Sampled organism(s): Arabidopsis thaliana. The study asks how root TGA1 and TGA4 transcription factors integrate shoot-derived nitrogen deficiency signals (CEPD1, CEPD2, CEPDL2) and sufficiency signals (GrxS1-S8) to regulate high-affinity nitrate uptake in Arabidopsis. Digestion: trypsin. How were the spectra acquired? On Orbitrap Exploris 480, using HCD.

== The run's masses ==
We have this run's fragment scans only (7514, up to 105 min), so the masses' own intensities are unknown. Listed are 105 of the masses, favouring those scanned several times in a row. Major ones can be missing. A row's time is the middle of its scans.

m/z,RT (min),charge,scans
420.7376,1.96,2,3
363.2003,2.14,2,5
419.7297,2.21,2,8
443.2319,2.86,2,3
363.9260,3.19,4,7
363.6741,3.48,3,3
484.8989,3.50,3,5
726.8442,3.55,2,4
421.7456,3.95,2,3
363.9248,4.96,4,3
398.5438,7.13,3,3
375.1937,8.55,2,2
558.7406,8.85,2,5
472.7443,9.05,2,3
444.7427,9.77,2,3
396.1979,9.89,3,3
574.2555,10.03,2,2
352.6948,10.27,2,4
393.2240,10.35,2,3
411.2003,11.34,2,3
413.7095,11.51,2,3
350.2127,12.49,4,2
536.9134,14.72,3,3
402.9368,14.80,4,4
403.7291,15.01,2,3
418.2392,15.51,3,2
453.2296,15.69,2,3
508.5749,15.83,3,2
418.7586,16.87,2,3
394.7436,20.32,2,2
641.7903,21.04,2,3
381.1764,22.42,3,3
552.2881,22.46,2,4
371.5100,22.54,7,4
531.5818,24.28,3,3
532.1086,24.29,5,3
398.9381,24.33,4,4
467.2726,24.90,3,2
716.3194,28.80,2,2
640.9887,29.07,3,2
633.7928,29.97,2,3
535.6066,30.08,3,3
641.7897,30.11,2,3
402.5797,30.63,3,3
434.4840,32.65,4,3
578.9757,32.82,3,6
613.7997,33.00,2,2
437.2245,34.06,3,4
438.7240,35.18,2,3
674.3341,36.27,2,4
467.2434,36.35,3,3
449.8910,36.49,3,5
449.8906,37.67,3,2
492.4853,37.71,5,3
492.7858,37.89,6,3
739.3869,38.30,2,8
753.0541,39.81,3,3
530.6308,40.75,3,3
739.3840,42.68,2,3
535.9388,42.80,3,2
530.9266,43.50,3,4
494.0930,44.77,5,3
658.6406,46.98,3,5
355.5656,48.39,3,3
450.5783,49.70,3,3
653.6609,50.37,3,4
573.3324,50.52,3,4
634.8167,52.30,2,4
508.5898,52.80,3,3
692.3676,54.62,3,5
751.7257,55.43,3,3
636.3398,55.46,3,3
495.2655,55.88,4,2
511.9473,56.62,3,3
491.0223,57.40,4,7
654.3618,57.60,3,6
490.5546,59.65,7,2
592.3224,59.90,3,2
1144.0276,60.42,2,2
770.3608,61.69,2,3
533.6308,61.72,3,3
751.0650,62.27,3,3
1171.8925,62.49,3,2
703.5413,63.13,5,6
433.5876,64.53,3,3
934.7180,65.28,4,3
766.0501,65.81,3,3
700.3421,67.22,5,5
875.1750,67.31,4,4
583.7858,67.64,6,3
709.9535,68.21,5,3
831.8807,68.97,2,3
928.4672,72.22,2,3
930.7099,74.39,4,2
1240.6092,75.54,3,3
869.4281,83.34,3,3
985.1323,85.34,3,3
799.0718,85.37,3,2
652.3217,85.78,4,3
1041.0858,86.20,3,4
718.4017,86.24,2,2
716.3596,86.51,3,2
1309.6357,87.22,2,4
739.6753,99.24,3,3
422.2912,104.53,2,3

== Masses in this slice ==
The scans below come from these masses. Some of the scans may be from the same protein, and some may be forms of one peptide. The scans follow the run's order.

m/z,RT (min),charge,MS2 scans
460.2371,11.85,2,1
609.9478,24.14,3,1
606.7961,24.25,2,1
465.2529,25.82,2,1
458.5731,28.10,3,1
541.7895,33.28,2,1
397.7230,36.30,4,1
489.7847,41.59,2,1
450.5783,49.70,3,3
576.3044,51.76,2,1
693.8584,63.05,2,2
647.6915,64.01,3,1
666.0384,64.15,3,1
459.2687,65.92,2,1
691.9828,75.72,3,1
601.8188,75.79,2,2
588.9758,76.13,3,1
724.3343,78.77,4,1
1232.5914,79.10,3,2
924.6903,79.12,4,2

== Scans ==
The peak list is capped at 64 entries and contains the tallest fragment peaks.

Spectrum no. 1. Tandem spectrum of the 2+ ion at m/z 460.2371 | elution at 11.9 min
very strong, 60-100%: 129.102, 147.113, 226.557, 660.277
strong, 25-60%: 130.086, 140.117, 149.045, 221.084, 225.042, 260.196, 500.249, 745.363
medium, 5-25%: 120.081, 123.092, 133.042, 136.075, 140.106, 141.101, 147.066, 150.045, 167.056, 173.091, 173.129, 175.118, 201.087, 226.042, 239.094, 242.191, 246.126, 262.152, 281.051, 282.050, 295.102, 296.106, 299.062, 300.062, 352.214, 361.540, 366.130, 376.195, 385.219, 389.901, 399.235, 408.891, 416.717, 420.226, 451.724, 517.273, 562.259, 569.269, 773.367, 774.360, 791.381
Best hit: RLDDC(cam)LK
How sure: less likely
Peak identities:
129.102 y1-H2O
147.113 y1
660.277 b5
500.249 b4
130.086 y1-NH3
260.196 y2
745.363 y6-H2O
773.367 b6
385.219 b3
420.226 y3
133.042 imm(C(cam))
451.724 precursor-NH3++

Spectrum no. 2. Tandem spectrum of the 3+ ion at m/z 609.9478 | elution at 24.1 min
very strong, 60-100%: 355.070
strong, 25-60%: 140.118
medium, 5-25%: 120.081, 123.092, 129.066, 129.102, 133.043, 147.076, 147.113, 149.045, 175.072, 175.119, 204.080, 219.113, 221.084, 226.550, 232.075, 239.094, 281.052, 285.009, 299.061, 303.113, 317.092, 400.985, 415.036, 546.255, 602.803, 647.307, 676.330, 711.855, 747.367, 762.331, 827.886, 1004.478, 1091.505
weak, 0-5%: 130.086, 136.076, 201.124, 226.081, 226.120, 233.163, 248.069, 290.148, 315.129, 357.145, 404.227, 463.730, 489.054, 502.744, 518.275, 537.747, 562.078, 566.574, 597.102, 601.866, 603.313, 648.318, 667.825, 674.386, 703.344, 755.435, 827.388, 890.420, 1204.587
Best hit: SSC(cam)AAFLSNKDENSAAR
How sure: almost certain
Peak identities:
133.043 imm(C(cam))
120.081 imm(F)
1091.505 y10
762.331 y7
711.855 y13++
147.076 a2
546.255 y10++
747.367 y14++
647.307 y6
676.330 y12++
175.072 b2
303.113 C(cam)AA internal
602.803 y11++
1004.478 y9
317.092 b3-H2O
175.119 y1
518.275 y5
890.420 y8
1204.587 y11
290.148 AAF internal
667.825 y12-NH3++
502.744 y9++
827.388 y15++
537.747 y10-NH3++
703.344 y13-NH3++
404.227 y4

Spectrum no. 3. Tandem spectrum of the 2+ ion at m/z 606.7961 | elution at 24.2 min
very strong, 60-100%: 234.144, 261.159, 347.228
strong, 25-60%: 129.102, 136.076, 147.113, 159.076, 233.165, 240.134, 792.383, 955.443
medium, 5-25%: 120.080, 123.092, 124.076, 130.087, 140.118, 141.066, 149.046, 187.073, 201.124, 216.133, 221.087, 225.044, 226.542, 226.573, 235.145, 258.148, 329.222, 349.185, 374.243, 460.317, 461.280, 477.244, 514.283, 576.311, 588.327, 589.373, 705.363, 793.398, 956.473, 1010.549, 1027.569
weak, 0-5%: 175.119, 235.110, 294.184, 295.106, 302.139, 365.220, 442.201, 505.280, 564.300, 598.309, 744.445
Best hit: ASVYSEVQSSR
How sure: almost certain
Peak identities:
955.443 y8
792.383 y7
159.076 b2
240.134 b3-H2O
136.076 imm(Y)
705.363 y6
576.311 y5
477.244 y4
258.148 b3
349.185 y3
141.066 b2-H2O
175.119 y1

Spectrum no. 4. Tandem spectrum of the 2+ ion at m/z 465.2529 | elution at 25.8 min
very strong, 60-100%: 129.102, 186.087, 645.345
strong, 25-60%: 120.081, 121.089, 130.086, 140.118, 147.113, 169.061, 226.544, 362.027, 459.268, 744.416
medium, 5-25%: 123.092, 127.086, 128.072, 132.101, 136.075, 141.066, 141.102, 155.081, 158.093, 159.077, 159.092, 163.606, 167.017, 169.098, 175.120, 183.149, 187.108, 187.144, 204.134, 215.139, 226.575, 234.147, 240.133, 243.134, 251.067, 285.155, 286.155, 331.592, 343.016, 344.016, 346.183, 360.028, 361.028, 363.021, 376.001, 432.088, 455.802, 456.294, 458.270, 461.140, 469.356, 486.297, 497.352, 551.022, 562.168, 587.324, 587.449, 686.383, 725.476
Best hit: GQVWINGR
How sure: almost certain
Peak identities:
186.087 b2
645.345 y5
744.416 y6
459.268 y4
169.061 b2-NH3
346.183 y3
159.092 imm(W)
175.120 y1
285.155 b3
158.093 a2

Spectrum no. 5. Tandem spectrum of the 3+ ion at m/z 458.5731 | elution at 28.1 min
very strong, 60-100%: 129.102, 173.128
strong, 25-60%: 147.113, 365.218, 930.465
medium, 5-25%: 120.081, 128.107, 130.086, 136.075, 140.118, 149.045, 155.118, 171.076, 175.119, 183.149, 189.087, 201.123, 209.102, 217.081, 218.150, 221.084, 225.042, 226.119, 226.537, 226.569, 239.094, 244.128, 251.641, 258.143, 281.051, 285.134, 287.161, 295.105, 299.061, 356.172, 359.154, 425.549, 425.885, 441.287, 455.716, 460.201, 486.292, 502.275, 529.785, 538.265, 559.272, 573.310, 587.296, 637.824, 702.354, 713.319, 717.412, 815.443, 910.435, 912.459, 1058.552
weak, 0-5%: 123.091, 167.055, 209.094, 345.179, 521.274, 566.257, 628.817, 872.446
Best hit: VTDKDLEAHFAK
How sure: almost certain
Peak identities:
129.102 y1-H2O
173.128 a2
147.113 y1
930.465 y8
365.218 y3
201.123 b2
130.086 y1-NH3
573.310 y5
637.824 y11++
702.354 y6
120.081 imm(F)
218.150 y2
529.785 y9++
815.443 y7
502.275 y4
244.128 DK internal
587.296 y10++
460.201 TDKD internal
356.172 AHF internal
251.641 y4++
359.154 DKD internal
285.134 HF internal
425.885 y11+++ iso1
287.161 y5++
425.549 y11+++
912.459 y8-H2O
217.081 TD internal
189.087 TD-CO internal
209.102 AH internal
559.272 b5
1058.552 y9
345.179 TDK internal
521.274 y9-NH3++
628.817 y11-H2O++
872.446 b8

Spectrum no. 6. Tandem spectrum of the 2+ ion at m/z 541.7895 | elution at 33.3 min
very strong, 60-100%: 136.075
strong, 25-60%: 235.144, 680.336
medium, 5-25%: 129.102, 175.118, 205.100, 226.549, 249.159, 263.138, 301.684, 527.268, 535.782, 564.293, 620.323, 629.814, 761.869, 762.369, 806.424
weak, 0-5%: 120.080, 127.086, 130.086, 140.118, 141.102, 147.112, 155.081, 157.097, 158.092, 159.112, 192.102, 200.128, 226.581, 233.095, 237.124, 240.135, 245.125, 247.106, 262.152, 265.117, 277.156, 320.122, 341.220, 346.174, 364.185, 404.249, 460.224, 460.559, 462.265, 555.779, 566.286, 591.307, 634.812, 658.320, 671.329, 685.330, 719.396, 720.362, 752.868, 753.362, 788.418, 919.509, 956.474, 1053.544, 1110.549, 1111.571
Best hit: YLSVTDGTVK
How sure: almost certain
Peak identities:
136.075 imm(Y)
249.159 a2
806.424 y8
129.102 y1-H2O
620.323 y6
277.156 b2
404.249 y4
364.185 b3
147.112 y1
346.174 b3-H2O
919.509 y9
130.086 y1-NH3
788.418 y8-H2O
719.396 y7

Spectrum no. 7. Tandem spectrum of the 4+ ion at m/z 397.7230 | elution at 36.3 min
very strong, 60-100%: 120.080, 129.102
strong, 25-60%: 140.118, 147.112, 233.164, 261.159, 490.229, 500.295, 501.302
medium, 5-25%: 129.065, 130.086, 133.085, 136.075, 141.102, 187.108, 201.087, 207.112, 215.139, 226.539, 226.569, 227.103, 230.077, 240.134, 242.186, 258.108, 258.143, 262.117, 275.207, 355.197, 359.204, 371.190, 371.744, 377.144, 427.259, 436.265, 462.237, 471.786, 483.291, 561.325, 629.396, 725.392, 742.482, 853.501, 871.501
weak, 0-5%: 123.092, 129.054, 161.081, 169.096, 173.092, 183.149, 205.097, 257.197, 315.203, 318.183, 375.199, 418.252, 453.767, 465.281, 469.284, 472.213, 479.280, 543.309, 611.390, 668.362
Best hit: LFGGDVGAELKPEKK
How sure: almost certain
Peak identities:
129.102 y1-H2O
120.080 imm(F)
501.302 y4
233.164 a2
490.229 b5
147.112 y1
261.159 b2
500.295 y9++
129.065 GA internal
275.207 y2
258.108 GAE internal
427.259 y7-H2O++
377.144 FGGD internal
130.086 y1-NH3
355.197 KPE internal
629.396 y5
242.186 LK internal
742.482 y6
471.786 y8++
201.087 AE internal
436.265 y7++
483.291 y4-H2O
227.103 PE internal
371.744 y6++
230.077 GGD internal
240.134 EK-H2O internal
462.237 a5
262.117 FGG internal
371.190 GAEL internal
258.143 EK internal
173.092 AE-CO internal
318.183 b3
611.390 y5-H2O
375.199 b4
205.097 FG internal
315.203 y5++
257.197 y2-H2O
472.213 b5-H2O

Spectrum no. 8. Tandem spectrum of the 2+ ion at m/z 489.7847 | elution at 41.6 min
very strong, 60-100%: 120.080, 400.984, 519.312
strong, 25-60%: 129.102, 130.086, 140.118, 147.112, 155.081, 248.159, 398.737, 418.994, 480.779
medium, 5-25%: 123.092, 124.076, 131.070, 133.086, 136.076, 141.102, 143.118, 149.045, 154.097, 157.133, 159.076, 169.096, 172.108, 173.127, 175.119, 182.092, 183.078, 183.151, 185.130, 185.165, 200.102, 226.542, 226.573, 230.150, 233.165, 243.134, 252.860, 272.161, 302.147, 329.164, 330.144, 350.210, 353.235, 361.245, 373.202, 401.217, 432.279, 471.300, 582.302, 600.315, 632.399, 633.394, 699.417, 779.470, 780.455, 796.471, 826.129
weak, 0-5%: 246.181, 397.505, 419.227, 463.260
Best hit: QAFISAITK
How sure: almost certain
Peak identities:
120.080 imm(F)
519.312 y5
248.159 y2
129.102 y1-H2O
147.112 y1
480.779 precursor-H2O++
130.086 y1-NH3
182.092 b2-H2O
172.108 a2
632.399 y6
779.470 y7
600.315 b6-H2O
230.150 y2-H2O
329.164 b3-H2O
361.245 y3
183.078 b2-NH3
272.161 ISA internal
432.279 y4
200.102 b2
330.144 b3-NH3
159.076 SA internal
157.133 AI-CO internal
185.130 AI internal
419.227 AFIS internal

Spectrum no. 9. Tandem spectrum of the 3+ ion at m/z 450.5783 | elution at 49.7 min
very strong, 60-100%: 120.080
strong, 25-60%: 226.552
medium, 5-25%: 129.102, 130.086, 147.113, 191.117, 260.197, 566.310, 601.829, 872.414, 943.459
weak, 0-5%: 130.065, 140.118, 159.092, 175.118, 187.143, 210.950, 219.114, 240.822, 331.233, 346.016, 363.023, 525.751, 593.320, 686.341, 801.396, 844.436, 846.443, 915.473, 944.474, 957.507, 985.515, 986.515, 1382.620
Best hit: FASLREEWALK
How sure: almost certain
Peak identities:
120.080 imm(F)
147.113 y1
130.086 y1-NH3
566.310 y9++
601.829 y10++
191.117 a2
129.102 y1-H2O
260.197 y2
159.092 imm(W)
219.114 b2
593.320 y10-NH3++
331.233 y3

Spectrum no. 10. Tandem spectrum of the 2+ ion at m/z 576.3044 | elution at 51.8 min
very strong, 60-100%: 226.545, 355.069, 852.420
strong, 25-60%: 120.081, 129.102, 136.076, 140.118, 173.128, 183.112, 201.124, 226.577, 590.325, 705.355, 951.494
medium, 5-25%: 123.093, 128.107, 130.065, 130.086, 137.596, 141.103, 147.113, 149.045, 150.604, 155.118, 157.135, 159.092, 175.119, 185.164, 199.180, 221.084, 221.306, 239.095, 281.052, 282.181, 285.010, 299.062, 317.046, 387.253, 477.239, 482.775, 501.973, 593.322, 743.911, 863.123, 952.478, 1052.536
Best hit: VTVFDITSNR
How sure: almost certain
Peak identities:
852.420 y7
173.128 a2
705.355 y6
201.124 b2
951.494 y8
590.325 y5
183.112 b2-H2O
120.081 imm(F)
282.181 b3-H2O
477.239 y4
175.119 y1
1052.536 y9

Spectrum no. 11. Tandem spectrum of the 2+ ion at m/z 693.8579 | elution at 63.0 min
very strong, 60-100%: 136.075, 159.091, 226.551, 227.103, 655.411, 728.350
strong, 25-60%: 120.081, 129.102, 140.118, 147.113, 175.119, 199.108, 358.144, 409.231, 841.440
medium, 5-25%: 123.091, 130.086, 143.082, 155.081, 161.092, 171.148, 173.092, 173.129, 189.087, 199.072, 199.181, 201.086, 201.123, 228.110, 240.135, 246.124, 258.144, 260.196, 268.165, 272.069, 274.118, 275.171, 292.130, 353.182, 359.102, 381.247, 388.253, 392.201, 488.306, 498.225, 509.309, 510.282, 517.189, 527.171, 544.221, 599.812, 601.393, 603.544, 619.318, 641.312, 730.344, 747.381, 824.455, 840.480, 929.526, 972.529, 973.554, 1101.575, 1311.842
Best hit: STPEMWPGLIQK
How sure: almost certain
Peak identities:
655.411 y6
159.091 imm(W)
129.102 y1-H2O
147.113 y1
358.144 PEM internal
972.529 y8
130.086 y1-NH3
599.812 y10++
189.087 b2
161.092 a2
1101.575 y9
258.144 a3
275.171 y2
388.253 y3
268.165 PGL internal
544.221 PEMW internal
381.247 PGLI internal
509.309 PGLIQ internal
824.455 y7-NH3

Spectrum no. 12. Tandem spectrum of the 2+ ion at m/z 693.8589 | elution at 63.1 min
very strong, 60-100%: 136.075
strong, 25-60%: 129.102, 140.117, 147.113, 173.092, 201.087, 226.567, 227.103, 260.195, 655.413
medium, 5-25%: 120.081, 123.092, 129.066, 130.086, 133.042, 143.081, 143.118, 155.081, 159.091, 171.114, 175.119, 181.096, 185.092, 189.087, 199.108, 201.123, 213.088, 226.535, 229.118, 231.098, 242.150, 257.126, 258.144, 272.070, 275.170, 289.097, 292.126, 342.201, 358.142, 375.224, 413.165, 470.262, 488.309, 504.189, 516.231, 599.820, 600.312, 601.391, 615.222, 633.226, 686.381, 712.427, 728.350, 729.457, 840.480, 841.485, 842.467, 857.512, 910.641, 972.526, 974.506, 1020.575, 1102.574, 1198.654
Same precursor as scan 11 and at about the same time. Recurring here: scan 11's b2, y1, y2, y6, y8 and y10++.
Best hit: STPEMWPGLIQK
How sure: almost certain
Peak identities:
655.413 y6
129.102 y1-H2O
147.113 y1
841.485 y7
159.091 imm(W)
130.086 y1-NH3
972.526 y8
275.170 y2
189.087 b2
599.820 y10++
258.144 a3

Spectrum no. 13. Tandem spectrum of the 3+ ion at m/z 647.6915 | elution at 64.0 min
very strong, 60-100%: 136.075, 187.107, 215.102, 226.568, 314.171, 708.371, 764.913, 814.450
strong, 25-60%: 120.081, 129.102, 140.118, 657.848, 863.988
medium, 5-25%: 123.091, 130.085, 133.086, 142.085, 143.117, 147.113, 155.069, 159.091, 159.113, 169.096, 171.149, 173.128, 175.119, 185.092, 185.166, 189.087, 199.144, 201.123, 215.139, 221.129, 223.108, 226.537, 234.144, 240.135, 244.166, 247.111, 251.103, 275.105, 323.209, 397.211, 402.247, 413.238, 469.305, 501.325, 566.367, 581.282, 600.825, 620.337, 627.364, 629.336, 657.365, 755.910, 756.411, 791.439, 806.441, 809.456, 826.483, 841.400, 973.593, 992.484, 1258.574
Best hit: DVVVLTGGPNYPVELGRR
How sure: almost certain
Peak identities:
764.913 y14++
708.371 y13++
187.107 a2
136.075 imm(Y)
215.102 b2
314.171 b3
814.450 y15++
657.848 y12++
863.988 y16++
171.149 VV-CO internal
413.238 b4
629.336 y11++
175.119 y1
199.144 VV internal
600.825 y10++
809.456 y7-NH3
501.325 y4
215.139 LT internal
755.910 y14-H2O++
826.483 y7
620.337 y11-H2O++
627.364 b6

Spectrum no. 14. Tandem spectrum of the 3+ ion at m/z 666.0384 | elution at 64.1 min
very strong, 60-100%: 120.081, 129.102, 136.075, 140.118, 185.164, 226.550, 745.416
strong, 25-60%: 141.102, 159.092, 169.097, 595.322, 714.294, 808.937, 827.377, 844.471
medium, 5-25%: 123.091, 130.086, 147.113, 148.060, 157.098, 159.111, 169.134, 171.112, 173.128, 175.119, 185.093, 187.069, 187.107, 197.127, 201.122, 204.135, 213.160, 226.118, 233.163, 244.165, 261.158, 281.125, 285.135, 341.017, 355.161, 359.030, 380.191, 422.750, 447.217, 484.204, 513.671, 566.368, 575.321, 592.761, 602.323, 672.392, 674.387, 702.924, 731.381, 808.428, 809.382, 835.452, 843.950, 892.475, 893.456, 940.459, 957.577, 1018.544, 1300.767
Best hit: LVPAGEETELLVGLKNEGK
How sure: almost certain
Peak identities:
129.102 y1-H2O
185.164 a2
745.416 y7
595.322 y17+++
808.937 y15++ iso1
147.113 y1
808.428 y15++
957.577 y9
892.475 y17++
204.135 y2
575.321 y5
843.950 y16++
422.750 y8++
213.160 b2
130.086 y1-NH3
355.161 PAGE internal
835.452 y16-NH3++
226.118 PAG internal
484.204 PAGEE internal
187.107 y2-NH3
1300.767 y12
447.217 y4

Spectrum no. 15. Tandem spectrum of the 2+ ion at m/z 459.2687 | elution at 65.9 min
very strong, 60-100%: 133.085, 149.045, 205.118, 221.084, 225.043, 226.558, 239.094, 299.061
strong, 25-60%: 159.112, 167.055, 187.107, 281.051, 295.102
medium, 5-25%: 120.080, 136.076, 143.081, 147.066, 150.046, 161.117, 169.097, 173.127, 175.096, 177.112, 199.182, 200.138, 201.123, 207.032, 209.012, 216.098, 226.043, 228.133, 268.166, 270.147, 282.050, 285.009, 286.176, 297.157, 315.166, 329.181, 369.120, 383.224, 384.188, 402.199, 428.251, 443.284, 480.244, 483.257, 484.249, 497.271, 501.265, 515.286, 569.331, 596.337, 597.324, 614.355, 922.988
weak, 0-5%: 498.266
Best hit: VSVTNIVSV
How sure: almost certain
Peak identities:
205.118 y2
159.112 a2
187.107 b2
329.181 TNI internal
614.355 b6
483.257 b5-H2O
428.251 VTNI internal
501.265 b5
596.337 b6-H2O
268.166 b3-H2O
297.157 VTN-H2O internal
597.324 b6-NH3
315.166 VTN internal
402.199 SVTN internal
169.097 b2-H2O
286.176 b3

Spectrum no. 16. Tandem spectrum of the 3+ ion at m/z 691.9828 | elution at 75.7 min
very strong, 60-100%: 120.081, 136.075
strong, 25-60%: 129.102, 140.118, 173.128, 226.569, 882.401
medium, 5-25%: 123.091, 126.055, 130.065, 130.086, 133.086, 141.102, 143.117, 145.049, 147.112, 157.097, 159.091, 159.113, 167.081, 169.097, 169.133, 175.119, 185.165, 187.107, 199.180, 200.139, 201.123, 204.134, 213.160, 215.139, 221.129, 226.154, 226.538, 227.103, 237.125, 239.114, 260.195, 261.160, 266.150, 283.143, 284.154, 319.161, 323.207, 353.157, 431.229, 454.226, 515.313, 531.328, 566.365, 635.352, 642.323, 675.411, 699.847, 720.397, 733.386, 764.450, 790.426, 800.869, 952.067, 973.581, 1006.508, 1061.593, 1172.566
Best hit: FYYSDDFLVEDRYWR
How sure: highly likely
Peak identities:
120.081 imm(F)
136.075 imm(Y)
882.401 y13++
283.143 a2
159.091 imm(W)
175.119 y1
699.847 y10++
642.323 y9++
800.869 y12++

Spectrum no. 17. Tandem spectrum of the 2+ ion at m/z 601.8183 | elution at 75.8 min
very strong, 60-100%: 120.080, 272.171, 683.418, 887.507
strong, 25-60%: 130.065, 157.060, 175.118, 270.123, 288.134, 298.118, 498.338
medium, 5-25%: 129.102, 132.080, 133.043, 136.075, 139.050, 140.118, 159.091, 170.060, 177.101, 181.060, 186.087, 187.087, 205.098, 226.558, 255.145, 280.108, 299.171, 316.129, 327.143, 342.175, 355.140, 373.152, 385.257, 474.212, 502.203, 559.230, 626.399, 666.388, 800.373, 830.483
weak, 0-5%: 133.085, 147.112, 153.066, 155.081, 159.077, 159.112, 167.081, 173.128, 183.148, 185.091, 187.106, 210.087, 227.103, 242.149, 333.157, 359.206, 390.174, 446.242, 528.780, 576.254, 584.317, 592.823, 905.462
Best hit: EWGFGQLIPR
How sure: almost certain
Peak identities:
887.507 y8
272.171 y2
120.080 imm(F)
683.418 y6
288.134 a2
298.118 b2-H2O
175.118 y1
498.338 y4
177.101 GF-CO internal
385.257 y3
830.483 y7
255.145 y2-NH3
355.140 b3-H2O
159.091 imm(W)
626.399 y5
502.203 b4-H2O
205.098 GF internal
316.129 b2
559.230 b5-H2O
186.087 GQ internal
666.388 y6-NH3
800.373 b7-H2O
373.152 b3
299.171 GQL internal
333.157 FGQ internal
528.780 y9-NH3++
390.174 GFGQ internal
242.149 QL internal
446.242 FGQL internal

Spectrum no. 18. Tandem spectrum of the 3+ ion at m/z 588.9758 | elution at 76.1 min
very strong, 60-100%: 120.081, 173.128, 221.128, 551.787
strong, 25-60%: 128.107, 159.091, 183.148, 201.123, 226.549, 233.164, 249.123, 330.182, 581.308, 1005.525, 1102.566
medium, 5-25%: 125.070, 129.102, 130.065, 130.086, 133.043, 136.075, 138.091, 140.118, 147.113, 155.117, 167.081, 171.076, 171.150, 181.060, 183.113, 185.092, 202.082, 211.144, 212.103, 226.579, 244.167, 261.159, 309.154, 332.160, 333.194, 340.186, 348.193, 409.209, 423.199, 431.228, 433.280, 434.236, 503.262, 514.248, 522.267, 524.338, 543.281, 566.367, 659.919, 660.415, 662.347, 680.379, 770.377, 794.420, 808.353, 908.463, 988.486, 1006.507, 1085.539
Best hit: VTFISNPPNNVFTWK with an M+1 precursor
How sure: highly likely
Peak identities:
120.081 imm(F)
173.128 a2
551.787 y9++
221.128 TF-CO internal
201.123 b2
249.123 TF internal
233.164 FI-CO internal
1102.566 y9
330.182 b3-H2O
159.091 imm(W)
1005.525 y8
581.308 y4
129.102 y1-H2O
333.194 y2
147.113 y1
183.113 b2-H2O
261.159 FI internal
434.236 y3
908.463 y7
423.199 NPPN internal
503.262 y8++
130.086 y1-NH3
522.267 PPNNV internal
794.420 y6
348.193 b3
1085.539 y9-NH3
988.486 y8-NH3
680.379 y5
202.082 SN internal
543.281 y9-NH3++
212.103 NP internal
309.154 NPP internal
662.347 b6

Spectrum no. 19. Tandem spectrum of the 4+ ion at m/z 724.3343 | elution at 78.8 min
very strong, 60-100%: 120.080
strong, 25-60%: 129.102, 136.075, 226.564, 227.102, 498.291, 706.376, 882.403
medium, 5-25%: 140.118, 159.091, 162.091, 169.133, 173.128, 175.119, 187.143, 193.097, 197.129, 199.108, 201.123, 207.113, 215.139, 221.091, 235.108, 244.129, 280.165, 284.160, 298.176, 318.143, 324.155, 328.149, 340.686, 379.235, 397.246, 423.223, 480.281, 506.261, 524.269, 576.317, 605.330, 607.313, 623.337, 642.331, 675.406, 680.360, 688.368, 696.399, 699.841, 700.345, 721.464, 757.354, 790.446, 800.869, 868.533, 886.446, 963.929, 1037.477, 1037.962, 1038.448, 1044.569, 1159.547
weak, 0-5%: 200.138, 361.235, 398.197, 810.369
Compared with scan 16, the neutral mass is about 820.38 Da heavier. Recurring here: that scan's y1, y9++, y10++, y12++ and y13++.
Best hit: FSTLEDKFYYSDDFLVEDRYWR
How sure: highly likely
Peak identities:
120.080 imm(F)
136.075 imm(Y)
882.403 y13++
1037.477 y15++
963.929 y14++
207.113 a2
642.331 y9++
800.869 y12++
524.269 y3
159.091 imm(W)
757.354 y11++
175.119 y1
700.345 y10++ iso1
680.360 y4
235.108 b2
699.841 y10++
340.686 y4++
318.143 b3-H2O
398.197 y5++

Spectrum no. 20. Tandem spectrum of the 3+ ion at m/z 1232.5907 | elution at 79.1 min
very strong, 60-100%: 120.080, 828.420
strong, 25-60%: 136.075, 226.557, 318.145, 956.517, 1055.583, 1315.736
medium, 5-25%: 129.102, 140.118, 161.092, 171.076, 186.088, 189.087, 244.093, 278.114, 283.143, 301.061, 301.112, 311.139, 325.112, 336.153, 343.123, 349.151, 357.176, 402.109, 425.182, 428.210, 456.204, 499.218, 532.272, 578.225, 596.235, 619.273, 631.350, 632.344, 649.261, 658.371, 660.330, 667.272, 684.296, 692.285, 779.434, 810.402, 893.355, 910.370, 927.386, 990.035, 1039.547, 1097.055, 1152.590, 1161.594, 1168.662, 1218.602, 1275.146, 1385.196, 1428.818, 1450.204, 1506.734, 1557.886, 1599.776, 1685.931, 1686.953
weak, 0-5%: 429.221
Best hit: STFYNANEGYLDQDTGSFGAEIFIVKPAQQQEK
How sure: almost certain
Peak identities:
828.420 y7
120.080 imm(F)
956.517 y8
318.145 b3-H2O
1055.583 y9
1315.736 y11
136.075 imm(Y)
1168.662 y10
129.102 y1-H2O
336.153 b3
1385.196 y25++
684.296 b6
1218.602 y22++
283.143 FY-CO internal
1275.146 y23++
425.182 FYN internal
532.272 y4
658.371 y11++
171.076 b2-H2O
244.093 NE internal
278.114 YN internal
596.235 b5-NH3
1428.818 y12
1039.547 y19++
1506.734 y27++
1685.931 y15
660.330 y5
357.176 LDQ internal
186.088 NA internal
810.402 y7-H2O
189.087 b2
667.272 b6-NH3
1097.055 y20++
349.151 YNA internal
311.139 FY internal
499.218 b4
927.386 b8
301.112 NEG internal
161.092 a2
779.434 y13++

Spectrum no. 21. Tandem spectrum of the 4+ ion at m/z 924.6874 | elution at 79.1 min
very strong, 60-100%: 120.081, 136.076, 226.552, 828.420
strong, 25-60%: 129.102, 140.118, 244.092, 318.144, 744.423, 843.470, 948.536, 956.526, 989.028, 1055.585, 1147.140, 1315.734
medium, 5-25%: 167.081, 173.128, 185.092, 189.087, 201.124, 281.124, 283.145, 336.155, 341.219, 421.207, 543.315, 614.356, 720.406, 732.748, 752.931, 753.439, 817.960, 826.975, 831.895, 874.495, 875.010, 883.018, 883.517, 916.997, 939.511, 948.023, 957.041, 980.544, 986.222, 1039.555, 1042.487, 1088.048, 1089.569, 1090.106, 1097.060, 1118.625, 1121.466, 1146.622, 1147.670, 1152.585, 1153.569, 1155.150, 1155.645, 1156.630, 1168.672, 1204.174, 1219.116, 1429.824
The same neutral mass as scan 20, in a different charge state and at about the same time. The peaks in common include scan 20's b3, y7, y8, y9, y10, y11, y19++ and y20++.
Best hit: STFYNANEGYLDQDTGSFGAEIFIVKPAQQQEK
How sure: highly likely
Peak identities:
120.081 imm(F)
828.420 y7
136.076 imm(Y)
956.526 y8
129.102 y1-H2O
318.144 b3-H2O
1055.585 y9
989.028 y18++
1315.734 y11
244.092 NE internal
843.470 y15++
1039.555 y19++
1097.060 y20++
1168.672 y10
916.997 y16++
189.087 b2
1152.585 y21-NH3++
1088.048 y20-H2O++
336.155 b3

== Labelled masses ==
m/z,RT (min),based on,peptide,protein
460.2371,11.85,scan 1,RLDDC(cam)LK (only a guess),"KAS1, if the peptide is right"
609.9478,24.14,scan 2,SSC(cam)AAFLSNKDENSAAR,BGAL4
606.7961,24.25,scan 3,ASVYSEVQSSR,PFP-BETA1
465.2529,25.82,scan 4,GQVWINGR,BGAL4
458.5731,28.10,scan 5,VTDKDLEAHFAK,hypothetical protein (A0A7G2F675)
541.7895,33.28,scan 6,YLSVTDGTVK,MATH domain-containing protein (A0A5S9Y8H6)
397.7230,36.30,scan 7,LFGGDVGAELKPEKK,AGP31
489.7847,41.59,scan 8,QAFISAITK,PER16
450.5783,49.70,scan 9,FASLREEWALK,PFP-BETA1
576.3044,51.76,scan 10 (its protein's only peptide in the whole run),VTVFDITSNR,LRX1 (rests on one peptide)
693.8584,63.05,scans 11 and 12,STPEMWPGLIQK,BGAL4
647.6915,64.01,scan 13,DVVVLTGGPNYPVELGRR,PER16
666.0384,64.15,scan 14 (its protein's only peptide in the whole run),LVPAGEETELLVGLKNEGK,At2g21160 (rests on one peptide)
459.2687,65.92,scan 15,VSVTNIVSV,a variant or close relative of MATH domain-containing protein (A0A5S9Y8H6)
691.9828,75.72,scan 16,FYYSDDFLVEDRYWR,TRAF-like family protein (A0A1P8BA53)
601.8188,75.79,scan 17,EWGFGQLIPR,TRAF-like family protein (A0A1P8BA53)
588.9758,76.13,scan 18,VTFISNPPNNVFTWK with an M+1 precursor,TRAF-like family protein (A0A1P8BA53)
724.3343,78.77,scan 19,FSTLEDKFYYSDDFLVEDRYWR,TRAF-like family protein (A0A1P8BA53)
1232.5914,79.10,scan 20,STFYNANEGYLDQDTGSFGAEIFIVKPAQQQEK,TRAF-like family protein (A0A1P8BA53)
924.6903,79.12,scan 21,STFYNANEGYLDQDTGSFGAEIFIVKPAQQQEK,TRAF-like family protein (A0A1P8BA53)

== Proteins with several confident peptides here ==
- Scans 2, 4, 11 and 12: 3 peptides of Beta-galactosidase 4 (BGAL4, Q9SCV8). These scans cover residues 55-66, 370-386 and 644-651 of its 724 residues.
- Scans 3 and 9: 2 peptides of Pyrophosphate--fructose 6-phosphate 1-phosphotransferase subunit beta 1 (PFP-BETA1, Q8W4M5). These scans cover residues 26-36 and 526-536 of its 566 residues.
- Scans 6 and 15: 2 peptides of MATH domain-containing protein (C24_LOCUS23253, A0A5S9Y8H6) or of its close relatives.
- Scans 8 and 13: 2 peptides of Peroxidase 16 (PER16, Q96518). These scans cover residues 129-146 and 293-301 of its 323 residues.
- Scans 16, 17, 18, 19, 20 and 21: 5 peptides of TRAF-like family protein (At5g26280, A0A1P8BA53). These scans cover residues 179-236 and 240-261 of its 369 residues.